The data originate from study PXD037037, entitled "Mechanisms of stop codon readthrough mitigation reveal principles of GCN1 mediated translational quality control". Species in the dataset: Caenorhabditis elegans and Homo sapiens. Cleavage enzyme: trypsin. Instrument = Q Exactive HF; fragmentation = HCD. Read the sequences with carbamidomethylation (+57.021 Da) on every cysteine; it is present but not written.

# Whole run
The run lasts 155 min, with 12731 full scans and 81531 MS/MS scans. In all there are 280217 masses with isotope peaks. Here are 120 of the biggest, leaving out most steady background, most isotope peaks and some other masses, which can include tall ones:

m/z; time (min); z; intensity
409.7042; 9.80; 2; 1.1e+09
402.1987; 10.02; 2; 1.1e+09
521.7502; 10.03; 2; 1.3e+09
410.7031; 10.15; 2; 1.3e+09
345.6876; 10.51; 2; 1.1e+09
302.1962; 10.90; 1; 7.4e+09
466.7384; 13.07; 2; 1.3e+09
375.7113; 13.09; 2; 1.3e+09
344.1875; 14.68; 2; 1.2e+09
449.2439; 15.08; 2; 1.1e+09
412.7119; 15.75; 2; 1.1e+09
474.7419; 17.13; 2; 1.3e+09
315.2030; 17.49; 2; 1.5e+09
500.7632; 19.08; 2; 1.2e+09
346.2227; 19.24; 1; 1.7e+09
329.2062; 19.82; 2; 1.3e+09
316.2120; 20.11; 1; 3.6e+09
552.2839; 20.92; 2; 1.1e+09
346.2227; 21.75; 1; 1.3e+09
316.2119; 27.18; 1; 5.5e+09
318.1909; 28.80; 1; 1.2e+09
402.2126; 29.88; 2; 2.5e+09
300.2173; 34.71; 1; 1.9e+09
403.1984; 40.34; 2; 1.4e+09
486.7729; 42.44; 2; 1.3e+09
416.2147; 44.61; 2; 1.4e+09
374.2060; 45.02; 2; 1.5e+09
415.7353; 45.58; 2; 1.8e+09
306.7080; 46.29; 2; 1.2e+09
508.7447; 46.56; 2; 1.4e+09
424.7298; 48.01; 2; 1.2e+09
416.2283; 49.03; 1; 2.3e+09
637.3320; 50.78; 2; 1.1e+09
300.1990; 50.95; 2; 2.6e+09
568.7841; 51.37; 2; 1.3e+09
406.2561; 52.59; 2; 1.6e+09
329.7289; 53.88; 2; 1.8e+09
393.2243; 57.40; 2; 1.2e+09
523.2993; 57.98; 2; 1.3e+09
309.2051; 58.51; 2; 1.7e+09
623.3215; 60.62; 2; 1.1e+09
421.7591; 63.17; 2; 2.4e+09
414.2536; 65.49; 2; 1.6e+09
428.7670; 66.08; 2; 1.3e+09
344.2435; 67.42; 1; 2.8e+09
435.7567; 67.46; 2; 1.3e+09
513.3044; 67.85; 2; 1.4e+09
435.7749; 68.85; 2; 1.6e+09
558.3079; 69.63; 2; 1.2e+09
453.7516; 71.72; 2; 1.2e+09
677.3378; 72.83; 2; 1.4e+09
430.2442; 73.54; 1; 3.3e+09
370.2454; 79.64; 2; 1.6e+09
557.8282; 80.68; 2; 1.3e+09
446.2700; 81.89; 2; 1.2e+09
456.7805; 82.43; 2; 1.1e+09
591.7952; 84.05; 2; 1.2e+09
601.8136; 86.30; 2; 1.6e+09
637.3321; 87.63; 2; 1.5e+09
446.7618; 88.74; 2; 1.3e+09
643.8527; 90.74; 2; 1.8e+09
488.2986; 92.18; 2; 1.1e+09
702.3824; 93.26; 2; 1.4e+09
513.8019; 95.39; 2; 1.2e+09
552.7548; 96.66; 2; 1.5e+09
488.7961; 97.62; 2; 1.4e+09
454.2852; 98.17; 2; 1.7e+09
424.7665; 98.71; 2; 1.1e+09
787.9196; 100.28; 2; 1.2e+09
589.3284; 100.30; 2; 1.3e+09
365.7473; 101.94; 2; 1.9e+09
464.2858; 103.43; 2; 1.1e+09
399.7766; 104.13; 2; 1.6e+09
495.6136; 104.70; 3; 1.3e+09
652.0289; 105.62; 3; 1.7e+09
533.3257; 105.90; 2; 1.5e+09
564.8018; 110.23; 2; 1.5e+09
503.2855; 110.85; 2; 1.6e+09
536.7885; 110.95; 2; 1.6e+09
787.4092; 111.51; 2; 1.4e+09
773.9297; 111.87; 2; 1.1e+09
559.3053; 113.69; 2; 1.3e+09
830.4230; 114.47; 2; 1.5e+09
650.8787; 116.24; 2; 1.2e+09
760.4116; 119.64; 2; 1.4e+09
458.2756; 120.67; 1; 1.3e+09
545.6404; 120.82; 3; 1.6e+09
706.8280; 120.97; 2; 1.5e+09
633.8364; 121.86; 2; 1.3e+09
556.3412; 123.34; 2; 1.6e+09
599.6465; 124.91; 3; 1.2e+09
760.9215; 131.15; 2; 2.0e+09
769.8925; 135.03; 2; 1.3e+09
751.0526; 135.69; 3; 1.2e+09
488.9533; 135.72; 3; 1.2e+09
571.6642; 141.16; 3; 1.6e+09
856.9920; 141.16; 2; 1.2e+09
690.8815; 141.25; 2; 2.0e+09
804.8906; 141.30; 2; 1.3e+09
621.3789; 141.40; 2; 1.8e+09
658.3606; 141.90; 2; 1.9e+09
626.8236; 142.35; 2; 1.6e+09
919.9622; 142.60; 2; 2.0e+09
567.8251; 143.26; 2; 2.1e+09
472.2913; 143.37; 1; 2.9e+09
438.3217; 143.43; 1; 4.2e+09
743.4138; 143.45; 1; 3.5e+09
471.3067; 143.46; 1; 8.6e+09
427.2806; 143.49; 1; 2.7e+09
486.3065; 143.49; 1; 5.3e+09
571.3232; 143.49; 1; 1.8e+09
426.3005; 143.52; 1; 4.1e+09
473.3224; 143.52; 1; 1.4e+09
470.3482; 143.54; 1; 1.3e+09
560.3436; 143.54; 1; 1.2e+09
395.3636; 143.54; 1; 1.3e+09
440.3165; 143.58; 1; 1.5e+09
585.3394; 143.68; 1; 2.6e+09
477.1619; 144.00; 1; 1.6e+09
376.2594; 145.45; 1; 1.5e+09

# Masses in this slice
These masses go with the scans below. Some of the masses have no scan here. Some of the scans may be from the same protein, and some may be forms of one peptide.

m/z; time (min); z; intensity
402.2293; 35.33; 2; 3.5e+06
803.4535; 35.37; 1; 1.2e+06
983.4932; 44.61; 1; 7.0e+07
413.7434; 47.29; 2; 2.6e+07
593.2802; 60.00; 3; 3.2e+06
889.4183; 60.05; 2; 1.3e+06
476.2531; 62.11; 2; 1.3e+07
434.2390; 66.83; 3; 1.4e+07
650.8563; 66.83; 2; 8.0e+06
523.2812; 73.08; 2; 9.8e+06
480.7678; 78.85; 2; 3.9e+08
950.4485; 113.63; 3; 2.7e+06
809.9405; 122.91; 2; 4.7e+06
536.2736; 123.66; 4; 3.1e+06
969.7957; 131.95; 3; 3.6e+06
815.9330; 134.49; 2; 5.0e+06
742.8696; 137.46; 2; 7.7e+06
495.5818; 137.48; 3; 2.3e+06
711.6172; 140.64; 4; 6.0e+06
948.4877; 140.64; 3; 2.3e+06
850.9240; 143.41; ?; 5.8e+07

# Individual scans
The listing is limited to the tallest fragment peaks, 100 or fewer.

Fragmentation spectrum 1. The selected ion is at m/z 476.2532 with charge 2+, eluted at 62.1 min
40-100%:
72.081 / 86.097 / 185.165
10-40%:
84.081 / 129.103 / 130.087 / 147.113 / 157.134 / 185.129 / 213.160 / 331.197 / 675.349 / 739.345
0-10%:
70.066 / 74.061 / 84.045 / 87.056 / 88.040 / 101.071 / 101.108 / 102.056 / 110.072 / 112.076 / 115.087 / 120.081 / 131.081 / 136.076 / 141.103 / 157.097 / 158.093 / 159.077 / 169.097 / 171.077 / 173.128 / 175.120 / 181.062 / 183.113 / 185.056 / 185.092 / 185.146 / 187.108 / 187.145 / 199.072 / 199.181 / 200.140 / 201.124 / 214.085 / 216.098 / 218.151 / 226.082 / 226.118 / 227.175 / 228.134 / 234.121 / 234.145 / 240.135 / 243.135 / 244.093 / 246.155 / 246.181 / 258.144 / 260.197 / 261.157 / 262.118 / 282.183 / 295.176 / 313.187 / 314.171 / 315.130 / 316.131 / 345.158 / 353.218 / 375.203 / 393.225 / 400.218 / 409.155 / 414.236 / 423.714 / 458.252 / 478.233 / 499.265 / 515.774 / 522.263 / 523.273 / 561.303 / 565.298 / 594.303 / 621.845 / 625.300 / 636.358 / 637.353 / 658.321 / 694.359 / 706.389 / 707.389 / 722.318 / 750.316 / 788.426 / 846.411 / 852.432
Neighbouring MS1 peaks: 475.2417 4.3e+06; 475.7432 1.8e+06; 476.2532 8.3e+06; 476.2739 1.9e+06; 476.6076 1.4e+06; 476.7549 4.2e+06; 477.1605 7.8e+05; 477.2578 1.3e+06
Annotated peaks: imm P 70.066, imm V 72.081, imm K-NH3 84.081, imm L/I 86.097, imm N 87.056, imm K 101.108, imm F 120.081, y1-H2O 129.103, y1-NH3 130.087, y1 147.113, internal-PS-CO 157.097, internal-PS 185.092, a2 185.165, internal-LN-CO 200.140, b2 213.160, internal-LN 228.134, y2 234.145, internal-NF 262.118, y3-H2O 313.187, y3-NH3 314.171, y3 331.197, internal-LNF 375.203, internal-NFM(+15.99) 409.155, y4-CH4SO 414.236, y4 478.233, y5-CH4SO 561.303, y5 625.300, y6-CH4SO 675.349, y6-NH3 722.318, y6 739.345, y7-CH4SO 788.426, y7 852.432
Candidate peptides:
1. VLNFM(+15.99)PSK (99%)
Source protein: Ribosome biogenesis protein BOP1 homolog (Y48B6A.1, Q9U2A9)

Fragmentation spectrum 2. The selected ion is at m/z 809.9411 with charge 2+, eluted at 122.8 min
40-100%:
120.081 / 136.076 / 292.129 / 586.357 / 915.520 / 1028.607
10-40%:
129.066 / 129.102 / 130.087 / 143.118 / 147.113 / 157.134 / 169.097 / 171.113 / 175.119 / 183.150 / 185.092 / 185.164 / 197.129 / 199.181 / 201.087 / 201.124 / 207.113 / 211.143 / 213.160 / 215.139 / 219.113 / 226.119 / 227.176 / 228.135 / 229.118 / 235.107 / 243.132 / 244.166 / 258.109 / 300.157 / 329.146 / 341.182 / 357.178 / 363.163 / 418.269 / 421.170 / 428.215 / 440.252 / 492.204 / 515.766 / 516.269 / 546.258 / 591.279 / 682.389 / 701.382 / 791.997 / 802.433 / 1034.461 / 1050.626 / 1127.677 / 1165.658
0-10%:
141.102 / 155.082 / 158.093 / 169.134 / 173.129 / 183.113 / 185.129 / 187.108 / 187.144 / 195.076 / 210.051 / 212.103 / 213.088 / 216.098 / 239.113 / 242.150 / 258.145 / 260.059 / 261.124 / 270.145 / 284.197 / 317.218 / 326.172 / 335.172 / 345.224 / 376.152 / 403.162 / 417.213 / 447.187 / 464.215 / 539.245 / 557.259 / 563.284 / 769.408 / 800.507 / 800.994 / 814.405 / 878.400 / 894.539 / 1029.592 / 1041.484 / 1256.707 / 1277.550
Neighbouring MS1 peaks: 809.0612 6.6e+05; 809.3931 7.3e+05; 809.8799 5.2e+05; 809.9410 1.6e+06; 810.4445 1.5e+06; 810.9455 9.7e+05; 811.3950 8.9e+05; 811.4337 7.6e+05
Annotated peaks: y1-H2O 129.102, y1-NH3 130.087, imm Y 136.076, y1 147.113, a2 207.113, b2 235.107, internal-GAE 258.109, internal-PAT 270.145, b3 292.129, internal-AEV 300.157, y3 317.218, a4 335.172, internal-PATA 341.182, internal-GAEV 357.178, b4 363.163, y4 418.269, internal-YGAE 421.170, internal-PATAV 440.252, a5 464.215, b5 492.204, a6 563.284, y6 586.357, b6 591.279, y7 701.382, y8 802.433, y9 915.520, y10 1028.607, y11 1127.677, y12 1256.707
Candidate peptides:
1. AYGAEVILTDPATAVK (99%)
Source protein: Bifunctional L-3-cyanoalanine synthase/cysteine synthase (cysl-2, O45679)

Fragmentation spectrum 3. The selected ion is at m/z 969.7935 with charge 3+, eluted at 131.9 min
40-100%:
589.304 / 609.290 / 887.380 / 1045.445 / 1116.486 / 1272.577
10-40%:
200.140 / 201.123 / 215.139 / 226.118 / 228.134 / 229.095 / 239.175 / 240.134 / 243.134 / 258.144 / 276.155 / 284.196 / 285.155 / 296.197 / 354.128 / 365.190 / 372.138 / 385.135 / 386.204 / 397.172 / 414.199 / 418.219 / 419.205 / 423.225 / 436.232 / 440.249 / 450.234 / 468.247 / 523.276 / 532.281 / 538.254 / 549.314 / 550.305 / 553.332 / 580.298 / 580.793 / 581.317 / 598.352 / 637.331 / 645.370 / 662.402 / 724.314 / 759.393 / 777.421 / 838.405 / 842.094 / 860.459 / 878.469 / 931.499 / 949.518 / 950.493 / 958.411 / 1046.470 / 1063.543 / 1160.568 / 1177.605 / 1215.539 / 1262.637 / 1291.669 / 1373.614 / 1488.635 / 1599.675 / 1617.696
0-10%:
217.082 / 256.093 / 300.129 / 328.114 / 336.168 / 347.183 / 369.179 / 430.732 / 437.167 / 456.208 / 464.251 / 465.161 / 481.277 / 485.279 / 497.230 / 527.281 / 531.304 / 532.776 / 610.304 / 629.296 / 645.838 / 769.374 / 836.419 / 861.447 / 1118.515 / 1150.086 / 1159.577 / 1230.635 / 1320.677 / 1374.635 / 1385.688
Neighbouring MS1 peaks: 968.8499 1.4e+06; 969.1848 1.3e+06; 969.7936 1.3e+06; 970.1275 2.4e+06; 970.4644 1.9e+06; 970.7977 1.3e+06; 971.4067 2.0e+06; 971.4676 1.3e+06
Annotated peaks: a2 200.140, internal-IE-CO 215.139, internal-DT 217.082, b2 228.134, internal-NN 229.095, internal-IE 243.134, y2-H2O 258.144, y2 276.155, internal-ANN 300.129, b3-H2O 347.183, b3 365.190, b4-H2O 418.219, b4-NH3 419.205, y3 423.225, b8-H2O^2+ 430.732, b4 436.232, internal-SAYD 437.167, internal-YDAD 465.161, b10-H2O^2+ 523.276, b5-H2O 531.304, b10^2+ 532.281, y4 538.254, b5 549.314, b11-H2O^2+ 580.298, b11-NH3^2+ 580.793, b11^2+ 589.304, y5 609.290, b12-NH3^2+ 637.331, b6-NH3 645.370, b12^2+ 645.838, b6 662.402, y6 724.314, b7 777.421, b16-NH3^2+ 838.405, b8-H2O 860.459, b8-NH3 861.447, b8 878.469, y7 887.380, b9-H2O 931.499, b9 949.518, y8 958.411, y9 1045.445, b10 1063.543, y10 1116.486, b11-H2O 1159.577, b11-NH3 1160.568, b11 1177.605, y11 1215.539, y12 1272.577, y13 1373.614, y14 1488.635, y15-H2O 1599.675, y15 1617.696
Candidate peptides:
1. QVHALIDTANNIEDTGVASAYDADFEK (99%)
Source protein: Laminin subunit beta-1 (lam-1, O44565)

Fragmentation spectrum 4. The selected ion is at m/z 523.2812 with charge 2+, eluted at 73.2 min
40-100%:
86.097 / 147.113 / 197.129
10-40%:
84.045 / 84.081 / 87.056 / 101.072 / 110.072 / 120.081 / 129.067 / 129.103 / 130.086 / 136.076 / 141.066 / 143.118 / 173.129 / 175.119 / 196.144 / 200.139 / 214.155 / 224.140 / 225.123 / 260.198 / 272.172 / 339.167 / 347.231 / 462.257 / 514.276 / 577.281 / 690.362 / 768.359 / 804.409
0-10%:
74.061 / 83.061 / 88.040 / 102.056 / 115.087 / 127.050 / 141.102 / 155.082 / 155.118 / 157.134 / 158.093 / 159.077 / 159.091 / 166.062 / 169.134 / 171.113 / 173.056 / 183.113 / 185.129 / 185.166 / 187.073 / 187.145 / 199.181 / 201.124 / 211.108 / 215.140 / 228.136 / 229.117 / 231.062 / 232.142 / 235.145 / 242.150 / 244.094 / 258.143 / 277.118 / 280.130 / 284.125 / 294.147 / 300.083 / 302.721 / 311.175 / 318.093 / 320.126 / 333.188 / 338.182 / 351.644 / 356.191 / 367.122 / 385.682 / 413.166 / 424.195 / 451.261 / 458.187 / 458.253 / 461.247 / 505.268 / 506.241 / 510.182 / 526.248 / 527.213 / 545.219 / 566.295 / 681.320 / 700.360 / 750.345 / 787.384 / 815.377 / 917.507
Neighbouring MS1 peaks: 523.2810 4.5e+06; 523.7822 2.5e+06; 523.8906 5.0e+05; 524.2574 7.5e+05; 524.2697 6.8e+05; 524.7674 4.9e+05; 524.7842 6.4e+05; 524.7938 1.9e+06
Annotated peaks: imm Q-NH3 84.045, imm K-NH3 84.081, imm L/I 86.097, imm N 87.056, imm D 88.040, a1 101.072, y1-H2O 129.103, y1-NH3 130.086, y1 147.113, internal-SI-CO 173.129, internal-SI-H2O 183.113, internal-LN-CO 200.139, internal-SI 201.124, a2 214.155, b2-H2O 224.140, b2-NH3 225.123, internal-LN 228.136, internal-LD 229.117, internal-DD 231.062, b2 242.150, y2 260.198, internal-DDS-H2O 300.083, internal-DDS 318.093, b3-H2O 338.182, b3-NH3 339.167, y3 347.231, b3 356.191, b4-H2O 451.261, internal-NLDD 458.187, y4 462.257, precursor-H2O^2+ 514.276, b5-H2O 566.295, y5 577.281, b6-H2O 681.320, y6 690.362, b7-H2O 768.359, y7-NH3 787.384, y7 804.409, y8 917.507
Candidate peptides:
1. QLNLDDSIK (99%)
Source protein: Bifunctional L-3-cyanoalanine synthase/cysteine synthase (cysl-2, O45679)

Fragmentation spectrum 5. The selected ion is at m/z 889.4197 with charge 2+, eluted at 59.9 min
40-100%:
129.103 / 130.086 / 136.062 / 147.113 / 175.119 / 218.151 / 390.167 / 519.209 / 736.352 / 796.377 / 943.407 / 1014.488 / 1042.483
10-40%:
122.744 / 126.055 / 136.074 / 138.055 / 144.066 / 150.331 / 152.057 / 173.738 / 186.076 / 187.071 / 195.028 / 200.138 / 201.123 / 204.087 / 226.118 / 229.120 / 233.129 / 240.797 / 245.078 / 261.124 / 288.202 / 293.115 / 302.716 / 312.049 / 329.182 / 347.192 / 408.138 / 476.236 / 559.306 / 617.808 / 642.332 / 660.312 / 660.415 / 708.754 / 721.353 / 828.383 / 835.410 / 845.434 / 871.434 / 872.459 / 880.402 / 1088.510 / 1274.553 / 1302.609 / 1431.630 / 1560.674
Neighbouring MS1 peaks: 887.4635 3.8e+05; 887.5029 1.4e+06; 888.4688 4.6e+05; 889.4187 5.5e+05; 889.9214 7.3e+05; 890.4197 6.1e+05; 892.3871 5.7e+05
Annotated peaks: y1-H2O 129.103, y1-NH3 130.086, imm Y 136.074, y1 147.113, b2 187.071, y2-H2O 200.138, y2-NH3 201.123, y2 218.151, internal-DL 229.120, internal-PY-CO 233.129, internal-ED 245.078, internal-PY 261.124, internal-YE 293.115, y3-H2O 329.182, y3 347.192, internal-PYE 390.167, y4 476.236, internal-PYEE 519.209, y10^2+ 617.808, y6 736.352, y13^2+ 796.377, b7 828.383, y7 835.410, precursor-H2O^2+ 880.402, b8 943.407, a9 1014.488, b9 1042.483, b11 1302.609, b12 1431.630, b13 1560.674
Candidate peptides:
1. ADLEDQRDVPYEEAK (99%)
Source protein: Ras-related protein Rab-14 (rab-14, Q93874)

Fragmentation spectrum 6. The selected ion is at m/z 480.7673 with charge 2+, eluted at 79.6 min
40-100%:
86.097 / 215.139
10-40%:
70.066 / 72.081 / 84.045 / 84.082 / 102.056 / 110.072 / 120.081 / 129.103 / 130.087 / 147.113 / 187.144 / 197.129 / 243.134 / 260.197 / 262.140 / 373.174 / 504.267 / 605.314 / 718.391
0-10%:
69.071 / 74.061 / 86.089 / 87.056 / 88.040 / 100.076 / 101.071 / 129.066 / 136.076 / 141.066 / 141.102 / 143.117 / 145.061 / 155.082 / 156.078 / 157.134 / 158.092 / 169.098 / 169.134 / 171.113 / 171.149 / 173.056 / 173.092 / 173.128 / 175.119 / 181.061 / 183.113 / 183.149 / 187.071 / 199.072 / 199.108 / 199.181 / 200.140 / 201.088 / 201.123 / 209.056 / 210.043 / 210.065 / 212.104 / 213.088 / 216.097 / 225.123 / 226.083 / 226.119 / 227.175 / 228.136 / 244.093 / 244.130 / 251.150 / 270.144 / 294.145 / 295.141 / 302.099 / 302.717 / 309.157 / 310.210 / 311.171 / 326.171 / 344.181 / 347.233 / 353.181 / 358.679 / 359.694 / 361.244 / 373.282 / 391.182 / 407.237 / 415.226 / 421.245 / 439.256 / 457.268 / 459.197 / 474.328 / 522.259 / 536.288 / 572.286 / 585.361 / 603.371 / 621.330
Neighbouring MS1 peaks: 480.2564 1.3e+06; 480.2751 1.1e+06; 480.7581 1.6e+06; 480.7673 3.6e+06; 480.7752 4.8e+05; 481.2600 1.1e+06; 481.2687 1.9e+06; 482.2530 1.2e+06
Annotated peaks: imm T 74.061, imm E-H2O 84.045, imm K-NH3 84.082, imm L/I 86.097, imm D 88.040, a1 102.056, y1-H2O 129.103, y1-NH3 130.087, y1 147.113, internal-LL-CO 199.181, a2 215.139, b2-H2O 225.123, internal-LL 227.175, b2 243.134, y2-H2O 244.130, y2 262.140, internal-TLE-H2O 326.171, internal-TLE 344.181, y3-H2O 373.174, y3 391.182, y7-H2O^2+ 407.237, b4-H2O 439.256, b4 457.268, y4 504.267, y5 605.314
Candidate peptides:
1. ELLTLEDK (99%)
Source protein: Small ribosomal subunit protein uS4 (rps-9, Q20228)

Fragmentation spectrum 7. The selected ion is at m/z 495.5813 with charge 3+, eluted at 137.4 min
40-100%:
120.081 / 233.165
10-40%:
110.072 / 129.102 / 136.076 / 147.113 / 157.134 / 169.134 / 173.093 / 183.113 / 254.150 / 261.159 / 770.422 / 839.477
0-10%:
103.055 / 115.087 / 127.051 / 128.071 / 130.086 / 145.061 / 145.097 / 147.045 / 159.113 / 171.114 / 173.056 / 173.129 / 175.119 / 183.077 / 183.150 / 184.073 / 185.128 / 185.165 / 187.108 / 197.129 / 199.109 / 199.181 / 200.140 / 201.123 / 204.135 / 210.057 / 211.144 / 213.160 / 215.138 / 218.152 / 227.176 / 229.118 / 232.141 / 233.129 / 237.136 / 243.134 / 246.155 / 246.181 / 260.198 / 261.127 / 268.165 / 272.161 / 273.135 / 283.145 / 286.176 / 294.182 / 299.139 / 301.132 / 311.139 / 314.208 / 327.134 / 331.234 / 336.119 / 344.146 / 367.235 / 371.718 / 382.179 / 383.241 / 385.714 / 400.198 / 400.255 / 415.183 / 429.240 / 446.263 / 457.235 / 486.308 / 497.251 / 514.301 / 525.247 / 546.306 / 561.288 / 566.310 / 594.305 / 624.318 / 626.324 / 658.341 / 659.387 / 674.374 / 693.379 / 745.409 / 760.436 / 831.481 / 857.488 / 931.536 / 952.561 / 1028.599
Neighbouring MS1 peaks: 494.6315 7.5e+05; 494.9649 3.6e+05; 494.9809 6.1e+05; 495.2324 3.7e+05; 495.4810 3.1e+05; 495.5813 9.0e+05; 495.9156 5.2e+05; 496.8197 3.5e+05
Annotated peaks: imm F 120.081, y1-H2O 129.102, y1-NH3 130.086, imm Y 136.076, a2 145.061, y1 147.113, b2 173.056, y2-H2O 200.140, y2-NH3 201.123, y2 218.152, y3-NH3 314.208, y3 331.234, b3 336.119, internal-IDD 344.146, internal-YFA 382.179, internal-AIDD 415.183, y4 446.263, y5 561.288, y11-H2O^2+ 566.310, y6 674.374, y7 745.409
Candidate peptides:
1. GDYFASVAIDDIAK (99%)
Source protein: Ribosome biogenesis protein BOP1 homolog (Y48B6A.1, Q9U2A9)

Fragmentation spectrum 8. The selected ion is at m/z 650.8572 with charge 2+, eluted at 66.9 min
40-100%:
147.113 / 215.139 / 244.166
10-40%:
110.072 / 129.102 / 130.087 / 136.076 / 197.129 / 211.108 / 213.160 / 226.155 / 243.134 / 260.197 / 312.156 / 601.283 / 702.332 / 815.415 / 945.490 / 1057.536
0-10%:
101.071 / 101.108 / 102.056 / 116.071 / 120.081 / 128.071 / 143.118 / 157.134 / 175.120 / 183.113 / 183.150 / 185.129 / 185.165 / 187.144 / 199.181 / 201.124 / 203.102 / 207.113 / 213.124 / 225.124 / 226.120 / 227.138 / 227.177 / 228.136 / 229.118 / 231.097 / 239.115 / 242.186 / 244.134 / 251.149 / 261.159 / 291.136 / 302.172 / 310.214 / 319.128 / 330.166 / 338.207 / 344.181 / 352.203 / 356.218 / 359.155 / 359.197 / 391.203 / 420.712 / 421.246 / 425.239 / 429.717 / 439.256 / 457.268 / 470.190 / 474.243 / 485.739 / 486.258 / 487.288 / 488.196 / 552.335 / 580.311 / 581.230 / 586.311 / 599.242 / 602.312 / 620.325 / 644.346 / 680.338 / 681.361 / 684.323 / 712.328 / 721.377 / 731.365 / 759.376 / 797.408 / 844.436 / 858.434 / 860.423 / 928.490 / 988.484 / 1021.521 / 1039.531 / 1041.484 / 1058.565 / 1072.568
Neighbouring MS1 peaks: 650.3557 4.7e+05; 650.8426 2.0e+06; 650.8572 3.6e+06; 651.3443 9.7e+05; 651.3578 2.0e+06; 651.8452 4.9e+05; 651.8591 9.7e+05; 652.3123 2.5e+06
Against scan 6, the neutral mass is about 340.18 Da heavier. Shared peaks include that scan's b2, b4 and y1. Shifted by that mass: scan 6's y2 to 602.312 (y5 here), y3 to 731.365 (y6 here), y4 to 844.436 (y7 here), y5 to 945.490 (y8 here).
Annotated peaks: imm K 101.108, a1 102.056, y1-H2O 129.102, y1-NH3 130.087, y1 147.113, internal-LL-CO 199.181, a2 215.139, b2-H2O 225.124, y2-H2O 226.155, y2-NH3 227.138, internal-LL 227.177, b2 243.134, y2 244.166, b3-H2O 338.207, internal-TLE 344.181, b3 356.218, internal-DKD 359.155, y3 359.197, b4-H2O 439.256, b4 457.268, internal-LEDK 486.258, y4 487.288, internal-EDKD 488.196, b5-H2O 552.335, y5 602.312, y6 731.365, y7 844.436, y8 945.490, b9-H2O 1039.531, b9 1057.536, y9 1058.565
Candidate peptides:
1. ELLTLEDKDPK (99%)
Source protein: Small ribosomal subunit protein uS4 (rps-9, Q20228)

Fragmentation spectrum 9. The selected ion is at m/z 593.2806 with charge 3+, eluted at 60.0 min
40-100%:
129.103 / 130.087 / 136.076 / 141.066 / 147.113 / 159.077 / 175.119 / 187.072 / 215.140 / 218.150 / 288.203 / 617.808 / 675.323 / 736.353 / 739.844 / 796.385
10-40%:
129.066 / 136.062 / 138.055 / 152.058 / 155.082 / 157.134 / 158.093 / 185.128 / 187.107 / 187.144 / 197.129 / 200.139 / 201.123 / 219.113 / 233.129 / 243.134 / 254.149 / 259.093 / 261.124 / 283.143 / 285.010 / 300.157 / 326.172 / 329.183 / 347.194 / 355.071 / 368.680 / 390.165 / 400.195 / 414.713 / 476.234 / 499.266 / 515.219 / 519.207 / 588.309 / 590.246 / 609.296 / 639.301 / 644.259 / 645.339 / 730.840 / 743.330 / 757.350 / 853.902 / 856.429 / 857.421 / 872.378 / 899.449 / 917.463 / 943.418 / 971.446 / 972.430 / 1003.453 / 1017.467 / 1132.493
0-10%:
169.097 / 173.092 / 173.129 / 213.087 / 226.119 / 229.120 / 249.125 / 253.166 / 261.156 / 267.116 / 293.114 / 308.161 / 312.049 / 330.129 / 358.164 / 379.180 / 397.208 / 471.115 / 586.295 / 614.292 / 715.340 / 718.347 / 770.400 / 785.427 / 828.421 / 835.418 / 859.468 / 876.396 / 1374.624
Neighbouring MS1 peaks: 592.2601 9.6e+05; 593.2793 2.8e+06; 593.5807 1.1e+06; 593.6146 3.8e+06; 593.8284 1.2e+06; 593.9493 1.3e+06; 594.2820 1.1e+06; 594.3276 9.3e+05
The same neutral mass as scan 5, in a different charge state and at about the same time. Shared peaks include that scan's y1, y2, y3, y4, y6, y7, y10^2+ and y13^2+.
Annotated peaks: y1-H2O 129.103, y1-NH3 130.087, imm Y 136.076, y1 147.113, a2 159.077, b2 187.072, internal-VP 197.129, y2-H2O 200.139, y2-NH3 201.123, internal-LE-CO 215.140, y2 218.150, internal-DL 229.120, internal-PY-CO 233.129, internal-LE 243.134, internal-EE 259.093, internal-PY 261.124, internal-YE 293.114, b3 300.157, y3-H2O 329.183, internal-EEA 330.129, y3 347.194, internal-DLE 358.164, y6^2+ 368.680, internal-PYE 390.165, internal-DQR 400.195, y4 476.234, internal-QRDV 499.266, internal-DQRD 515.219, internal-PYEE 519.207, internal-PYEEA 590.246, y10-NH3^2+ 609.296, y10^2+ 617.808, y5 639.301, y11^2+ 675.323, y6-H2O 718.347, y12-H2O^2+ 730.840, y6 736.353, y12^2+ 739.844, y13^2+ 796.385, y7 835.418, y14^2+ 853.902, b8 943.418
Candidate peptides:
1. ADLEDQRDVPYEEAK (99%)
Source protein: Ras-related protein Rab-14 (rab-14, Q93874)

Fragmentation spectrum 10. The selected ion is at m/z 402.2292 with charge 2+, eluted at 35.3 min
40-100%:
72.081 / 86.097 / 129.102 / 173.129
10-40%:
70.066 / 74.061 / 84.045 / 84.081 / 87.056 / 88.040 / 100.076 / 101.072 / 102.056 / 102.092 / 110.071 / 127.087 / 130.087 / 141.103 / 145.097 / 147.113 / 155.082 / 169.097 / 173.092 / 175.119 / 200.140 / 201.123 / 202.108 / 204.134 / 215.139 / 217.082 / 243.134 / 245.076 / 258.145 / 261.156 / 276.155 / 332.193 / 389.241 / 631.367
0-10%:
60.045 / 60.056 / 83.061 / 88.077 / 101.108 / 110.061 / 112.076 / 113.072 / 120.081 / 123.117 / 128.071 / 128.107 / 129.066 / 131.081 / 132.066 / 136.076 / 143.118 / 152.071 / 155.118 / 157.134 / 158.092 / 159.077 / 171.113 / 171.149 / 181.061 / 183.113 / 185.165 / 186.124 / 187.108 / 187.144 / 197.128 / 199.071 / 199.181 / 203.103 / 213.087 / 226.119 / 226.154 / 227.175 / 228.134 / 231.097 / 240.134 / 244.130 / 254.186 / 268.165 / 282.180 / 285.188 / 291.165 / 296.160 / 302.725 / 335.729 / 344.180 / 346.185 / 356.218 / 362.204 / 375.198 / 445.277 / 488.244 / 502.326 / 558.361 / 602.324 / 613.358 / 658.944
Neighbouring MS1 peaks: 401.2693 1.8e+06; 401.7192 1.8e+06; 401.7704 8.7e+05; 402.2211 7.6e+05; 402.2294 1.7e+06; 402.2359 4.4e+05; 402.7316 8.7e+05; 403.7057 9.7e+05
Annotated peaks: imm T 74.061, imm E-H2O 84.045, imm K-NH3 84.081, imm L/I 86.097, imm K 101.108, imm E 102.056, y1-H2O 129.102, y1-NH3 130.087, a2 145.097, y1 147.113, b2-H2O 155.082, b2 173.092, y2-H2O 258.145, y2 276.155, internal-TEL 344.180, internal-ELL 356.218, y3 389.241, y4 502.326, y5-H2O 613.358, y5 631.367
Candidate peptides:
1. ATELLEK (85%)
2. none of these (15%)
Source protein: Laminin subunit beta-1 (lam-1, O44565)

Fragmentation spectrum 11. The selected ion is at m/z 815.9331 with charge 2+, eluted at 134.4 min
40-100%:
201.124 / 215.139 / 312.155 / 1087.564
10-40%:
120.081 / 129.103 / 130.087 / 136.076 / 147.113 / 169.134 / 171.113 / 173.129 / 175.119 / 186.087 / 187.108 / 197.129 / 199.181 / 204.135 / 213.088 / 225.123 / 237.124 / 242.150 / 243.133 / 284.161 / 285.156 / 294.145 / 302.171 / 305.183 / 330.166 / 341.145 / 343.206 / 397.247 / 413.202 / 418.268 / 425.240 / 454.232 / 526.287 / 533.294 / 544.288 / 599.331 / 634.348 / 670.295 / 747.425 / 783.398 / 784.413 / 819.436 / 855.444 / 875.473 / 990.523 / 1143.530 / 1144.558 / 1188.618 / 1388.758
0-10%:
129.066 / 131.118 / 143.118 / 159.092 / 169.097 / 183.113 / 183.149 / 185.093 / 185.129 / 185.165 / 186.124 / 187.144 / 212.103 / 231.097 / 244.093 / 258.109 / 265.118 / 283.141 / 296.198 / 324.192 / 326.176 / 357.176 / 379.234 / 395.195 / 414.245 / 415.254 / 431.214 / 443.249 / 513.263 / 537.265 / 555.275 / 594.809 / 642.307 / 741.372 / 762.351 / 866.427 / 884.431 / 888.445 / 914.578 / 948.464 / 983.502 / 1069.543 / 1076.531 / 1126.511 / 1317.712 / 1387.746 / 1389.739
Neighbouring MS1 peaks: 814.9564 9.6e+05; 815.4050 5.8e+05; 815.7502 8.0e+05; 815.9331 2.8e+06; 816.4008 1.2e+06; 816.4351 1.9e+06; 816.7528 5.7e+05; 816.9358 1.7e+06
Annotated peaks: y1-H2O 129.103, y1-NH3 130.087, y1 147.113, internal-IS-CO 173.129, internal-IS-H2O 183.113, internal-PD-CO 185.093, y2-H2O 186.124, y2-NH3 187.108, internal-IS 201.124, y2 204.135, internal-PD 213.088, a2 215.139, b2-H2O 225.123, internal-QI 242.150, b2 243.133, internal-DQ 244.093, a3 302.171, y3 305.183, b3-H2O 312.155, b3 330.166, internal-PDQ 341.145, internal-DQI 357.176, a4 415.254, y4 418.268, b4-H2O 425.240, internal-TDLT 431.214, b4 443.249, internal-PDQI 454.232, b5-H2O 526.287, y5 533.294, b5 544.288, internal-PDQIT 555.275, y11^2+ 594.809, y6 634.348, y7 747.425, b8-H2O 866.427, y8 875.473, b8 884.431, y9 990.523, y10-H2O 1069.543, y10 1087.564, y11 1188.618
Candidate peptides:
1. EISLTPDQITDLTGK (99%)
Source protein: Laminin subunit beta-1 (lam-1, O44565)

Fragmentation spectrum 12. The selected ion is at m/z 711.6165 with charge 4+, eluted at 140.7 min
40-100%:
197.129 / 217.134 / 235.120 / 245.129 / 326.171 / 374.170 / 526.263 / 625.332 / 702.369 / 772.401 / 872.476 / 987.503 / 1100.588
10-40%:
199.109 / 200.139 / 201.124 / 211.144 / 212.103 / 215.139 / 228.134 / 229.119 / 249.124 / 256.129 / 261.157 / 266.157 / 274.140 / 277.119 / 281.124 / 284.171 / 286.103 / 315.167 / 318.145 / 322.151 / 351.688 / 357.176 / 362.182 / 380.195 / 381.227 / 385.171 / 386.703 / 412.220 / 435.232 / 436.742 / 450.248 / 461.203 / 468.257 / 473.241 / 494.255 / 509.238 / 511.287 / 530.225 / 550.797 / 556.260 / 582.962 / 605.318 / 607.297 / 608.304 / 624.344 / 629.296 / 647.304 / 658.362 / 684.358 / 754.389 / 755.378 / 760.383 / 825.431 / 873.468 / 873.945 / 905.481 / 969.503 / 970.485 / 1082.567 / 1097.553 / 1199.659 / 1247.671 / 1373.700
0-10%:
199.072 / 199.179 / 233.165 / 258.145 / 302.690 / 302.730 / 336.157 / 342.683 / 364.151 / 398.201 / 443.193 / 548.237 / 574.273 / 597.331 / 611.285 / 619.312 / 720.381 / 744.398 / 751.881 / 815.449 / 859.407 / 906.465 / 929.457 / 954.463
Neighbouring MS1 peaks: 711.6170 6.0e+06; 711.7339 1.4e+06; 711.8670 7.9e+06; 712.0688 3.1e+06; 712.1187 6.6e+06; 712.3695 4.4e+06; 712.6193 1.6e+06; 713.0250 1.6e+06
Annotated peaks: internal-PV 197.129, internal-VQ-CO 200.139, internal-VE-CO 201.124, internal-LP 211.144, b2 212.103, internal-FP-CO 217.134, internal-VQ 228.134, internal-VE 229.119, internal-PH 235.120, internal-FP 245.129, internal-FE-CO 249.124, internal-SSV-H2O 256.129, internal-SSV 274.140, internal-FE 277.119, b3-H2O 281.124, y2 284.171, internal-SVQ 315.167, internal-PHS 322.151, internal-PVE 326.171, y6-H2O^2+ 342.683, y6^2+ 351.688, internal-FES 364.151, internal-EPF 374.170, b4-H2O 380.195, y3 381.227, b4 398.201, internal-PSVQ 412.220, internal-LPHS 435.232, y8^2+ 436.742, y4-H2O 450.248, internal-PFES 461.203, y4 468.257, internal-FPVE 473.241, y9^2+ 494.255, b5-NH3 509.238, internal-PSVQV 511.287, b5 526.263, internal-PFESS 548.237, y10^2+ 550.797, internal-PHSPH 556.260, y16^3+ 582.962, y5 605.318, b6-NH3 608.304, b6 625.332, internal-PFESSV 647.304, y6-H2O 684.358, y6 702.369, y14^2+ 751.881, b7-H2O 754.389, b7-NH3 755.378, b7 772.401, y7 815.449, y8 872.476, y16^2+ 873.945, y17-H2O^2+ 929.457, y9-NH3 970.485, y9 987.503, y10-H2O 1082.567, y10 1100.588, y11 1199.659
Candidate peptides:
1. NPSVQVFPVEPFESSVIN(+0.98)GLPHSPHK (99%)
Source protein: Bifunctional L-3-cyanoalanine synthase/cysteine synthase (cysl-2, O45679)

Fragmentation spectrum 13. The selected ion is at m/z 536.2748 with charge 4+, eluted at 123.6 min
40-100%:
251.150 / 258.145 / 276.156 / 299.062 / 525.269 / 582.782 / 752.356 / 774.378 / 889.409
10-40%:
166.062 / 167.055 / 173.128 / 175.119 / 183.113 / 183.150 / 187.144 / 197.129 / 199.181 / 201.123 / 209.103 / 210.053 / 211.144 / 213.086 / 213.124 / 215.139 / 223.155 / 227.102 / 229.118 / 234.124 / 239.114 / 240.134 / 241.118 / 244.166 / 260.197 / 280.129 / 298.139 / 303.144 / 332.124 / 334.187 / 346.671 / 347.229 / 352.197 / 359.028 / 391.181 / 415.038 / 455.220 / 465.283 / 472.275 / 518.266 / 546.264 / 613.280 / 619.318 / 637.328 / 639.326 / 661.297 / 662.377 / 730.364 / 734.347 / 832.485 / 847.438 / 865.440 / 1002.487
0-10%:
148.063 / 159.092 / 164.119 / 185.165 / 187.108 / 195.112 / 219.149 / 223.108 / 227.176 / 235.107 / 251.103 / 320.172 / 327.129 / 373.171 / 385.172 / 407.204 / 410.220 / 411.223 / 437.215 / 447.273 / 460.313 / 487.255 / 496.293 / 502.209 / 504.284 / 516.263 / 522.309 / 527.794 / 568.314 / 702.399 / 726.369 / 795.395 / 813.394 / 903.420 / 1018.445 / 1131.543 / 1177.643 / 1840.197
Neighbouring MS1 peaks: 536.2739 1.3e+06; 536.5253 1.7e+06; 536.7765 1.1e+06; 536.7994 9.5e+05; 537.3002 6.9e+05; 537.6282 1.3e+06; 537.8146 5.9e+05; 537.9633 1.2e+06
Annotated peaks: a2 223.155, b2 251.150, y2-H2O 258.145, y2 276.156, b3-H2O 334.187, b3 352.197, y3-H2O 373.171, y3 391.181, b4-H2O 447.273, b4 465.283, y8-H2O^2+ 516.263, b5 522.309, y8^2+ 525.269, internal-YRPE 546.264, y9^2+ 582.782, b6-H2O 619.318, b6 637.328, y10^2+ 639.326, y6 730.364, b7-H2O 734.347, b7 752.356, b8-H2O 847.438, b8 865.440
Candidate peptides:
1. LHTLGDDLLDYRPEIDEK (99%)
Source protein: Laminin subunit beta-1 (lam-1, O44565)

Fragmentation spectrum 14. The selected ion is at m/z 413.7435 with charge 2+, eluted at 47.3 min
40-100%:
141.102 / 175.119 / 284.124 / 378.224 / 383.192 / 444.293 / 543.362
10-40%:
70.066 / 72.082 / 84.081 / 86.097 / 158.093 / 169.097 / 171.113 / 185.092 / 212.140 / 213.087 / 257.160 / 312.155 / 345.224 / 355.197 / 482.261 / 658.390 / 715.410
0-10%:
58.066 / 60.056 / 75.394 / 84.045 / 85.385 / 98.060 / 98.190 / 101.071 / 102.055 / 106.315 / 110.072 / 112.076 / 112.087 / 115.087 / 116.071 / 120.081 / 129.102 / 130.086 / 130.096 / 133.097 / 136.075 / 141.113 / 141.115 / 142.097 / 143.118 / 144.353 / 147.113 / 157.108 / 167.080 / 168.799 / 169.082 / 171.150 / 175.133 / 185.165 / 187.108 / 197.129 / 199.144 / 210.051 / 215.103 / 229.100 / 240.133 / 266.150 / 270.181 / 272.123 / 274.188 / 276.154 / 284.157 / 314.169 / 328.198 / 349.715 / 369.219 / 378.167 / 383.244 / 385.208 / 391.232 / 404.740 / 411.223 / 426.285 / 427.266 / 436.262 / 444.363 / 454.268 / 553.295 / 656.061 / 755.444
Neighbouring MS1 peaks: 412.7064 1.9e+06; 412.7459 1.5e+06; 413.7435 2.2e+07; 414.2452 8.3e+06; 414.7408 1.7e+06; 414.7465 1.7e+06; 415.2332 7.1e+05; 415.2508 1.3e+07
Annotated peaks: imm P 70.066, imm V 72.082, imm L/I 86.097, imm R-NH3 112.087, a2 143.118, y1-H2O 157.108, y1-NH3 158.093, b2 171.113, y1 175.119, y2-NH3 257.160, internal-VAV 270.181, y2 274.188, internal-DPV 312.155, y3-NH3 328.198, y3 345.224, a4 355.197, b4 383.192, precursor-H2O^2+ 404.740, y4-H2O 426.285, y4-NH3 427.266, y4 444.293, a5 454.268, b5 482.261, b6 553.295
Candidate peptides:
1. GLDPVAVR (60%)
2. none of these (40%)
Source protein: Isoform 3 of Small kinetochore-associated protein (KNSTRN, Q9Y448-3, Homo sapiens), if the peptide is right

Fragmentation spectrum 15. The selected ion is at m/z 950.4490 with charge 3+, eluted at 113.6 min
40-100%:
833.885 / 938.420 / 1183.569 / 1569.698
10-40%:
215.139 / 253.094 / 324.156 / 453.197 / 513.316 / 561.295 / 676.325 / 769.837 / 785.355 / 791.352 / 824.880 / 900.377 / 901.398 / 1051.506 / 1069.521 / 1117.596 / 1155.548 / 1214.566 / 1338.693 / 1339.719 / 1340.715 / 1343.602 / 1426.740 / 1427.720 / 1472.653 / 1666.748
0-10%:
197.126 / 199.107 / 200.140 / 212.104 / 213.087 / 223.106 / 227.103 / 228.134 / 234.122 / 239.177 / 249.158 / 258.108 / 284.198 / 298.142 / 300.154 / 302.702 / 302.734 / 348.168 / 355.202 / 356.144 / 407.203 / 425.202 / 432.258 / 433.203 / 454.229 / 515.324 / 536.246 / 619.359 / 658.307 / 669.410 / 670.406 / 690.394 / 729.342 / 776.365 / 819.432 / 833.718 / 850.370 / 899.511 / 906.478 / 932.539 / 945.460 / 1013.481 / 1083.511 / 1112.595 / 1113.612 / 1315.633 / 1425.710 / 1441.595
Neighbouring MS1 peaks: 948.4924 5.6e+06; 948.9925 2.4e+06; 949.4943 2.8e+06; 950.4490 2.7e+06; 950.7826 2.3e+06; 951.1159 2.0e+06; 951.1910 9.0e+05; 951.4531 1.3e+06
Annotated peaks: internal-PT 199.107, internal-NP 212.104, internal-PE 227.103, b3 284.198, internal-PPE 324.156, internal-PEE 356.144, internal-PTHA 407.203, y3 432.258, internal-PPEE 453.197, internal-PTHAE 536.246, y4 561.295, b6 619.359, y5-H2O 658.307, y5 676.325, b7 690.394, internal-PPEEYI 729.342, y12-H2O^2+ 776.365, y12^2+ 785.355, y6 791.352, b8 819.432, y13-H2O^2+ 824.880, y13^2+ 833.885, b9 906.478, y7 938.420, y8 1051.506, b10 1069.521, b11 1183.569, y9 1214.566, y10 1343.602, y11 1472.653, y12 1569.698, y13 1666.748
Candidate peptides:
1. VALPTHAESYNPPEEYIFDDEERK (99%)
Source protein: Ribosome biogenesis protein BOP1 homolog (Y48B6A.1, Q9U2A9)

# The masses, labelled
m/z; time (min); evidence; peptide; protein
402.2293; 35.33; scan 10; ATELLEK; lam-1
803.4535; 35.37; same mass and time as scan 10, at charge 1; ATELLEK; lam-1
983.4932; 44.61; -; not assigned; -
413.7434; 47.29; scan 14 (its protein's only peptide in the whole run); GLDPVAVR (uncertain); KNSTRN, if the peptide is right (rests on one peptide)
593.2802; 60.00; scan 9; ADLEDQRDVPYEEAK; rab-14
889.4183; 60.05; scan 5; ADLEDQRDVPYEEAK; rab-14
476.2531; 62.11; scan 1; VLNFM(+15.99)PSK; Y48B6A.1
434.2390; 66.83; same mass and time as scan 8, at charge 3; ELLTLEDKDPK; rps-9
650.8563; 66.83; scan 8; ELLTLEDKDPK; rps-9
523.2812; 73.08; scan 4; QLNLDDSIK; cysl-2
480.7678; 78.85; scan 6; ELLTLEDK; rps-9
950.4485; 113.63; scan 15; VALPTHAESYNPPEEYIFDDEERK; Y48B6A.1
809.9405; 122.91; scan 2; AYGAEVILTDPATAVK; cysl-2
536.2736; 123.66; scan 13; LHTLGDDLLDYRPEIDEK; lam-1
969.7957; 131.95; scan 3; QVHALIDTANNIEDTGVASAYDADFEK; lam-1
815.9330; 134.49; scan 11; EISLTPDQITDLTGK; lam-1
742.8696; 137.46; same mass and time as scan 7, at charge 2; GDYFASVAIDDIAK; Y48B6A.1
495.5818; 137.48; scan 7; GDYFASVAIDDIAK; Y48B6A.1
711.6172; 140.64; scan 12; NPSVQVFPVEPFESSVIN(+0.98)GLPHSPHK; cysl-2
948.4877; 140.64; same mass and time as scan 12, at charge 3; NPSVQVFPVEPFESSVIN(+0.98)GLPHSPHK; cysl-2
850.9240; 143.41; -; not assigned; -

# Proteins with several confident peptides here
- Scans 1, 7 and 15: 3 peptides of Ribosome biogenesis protein BOP1 homolog (Y48B6A.1, Q9U2A9). These scans cover residues 236-259, 270-277 and 472-485 of its 674 residues.
- Scans 2, 4 and 12: 3 peptides of Bifunctional L-3-cyanoalanine synthase/cysteine synthase (cysl-2, O45679). These scans cover residues 112-127, 198-223 and 321-329 of its 337 residues.
- Scans 3, 10, 11 and 13: 4 peptides of Laminin subunit beta-1 (lam-1, O44565). These scans cover residues 244-261, 1210-1236, 1539-1553 and 1707-1713 of its 1790 residues.
- Scans 6 and 8: 2 peptides of Small ribosomal subunit protein uS4 (rps-9, Q20228). These scans cover residues 58-68 of its 189 residues.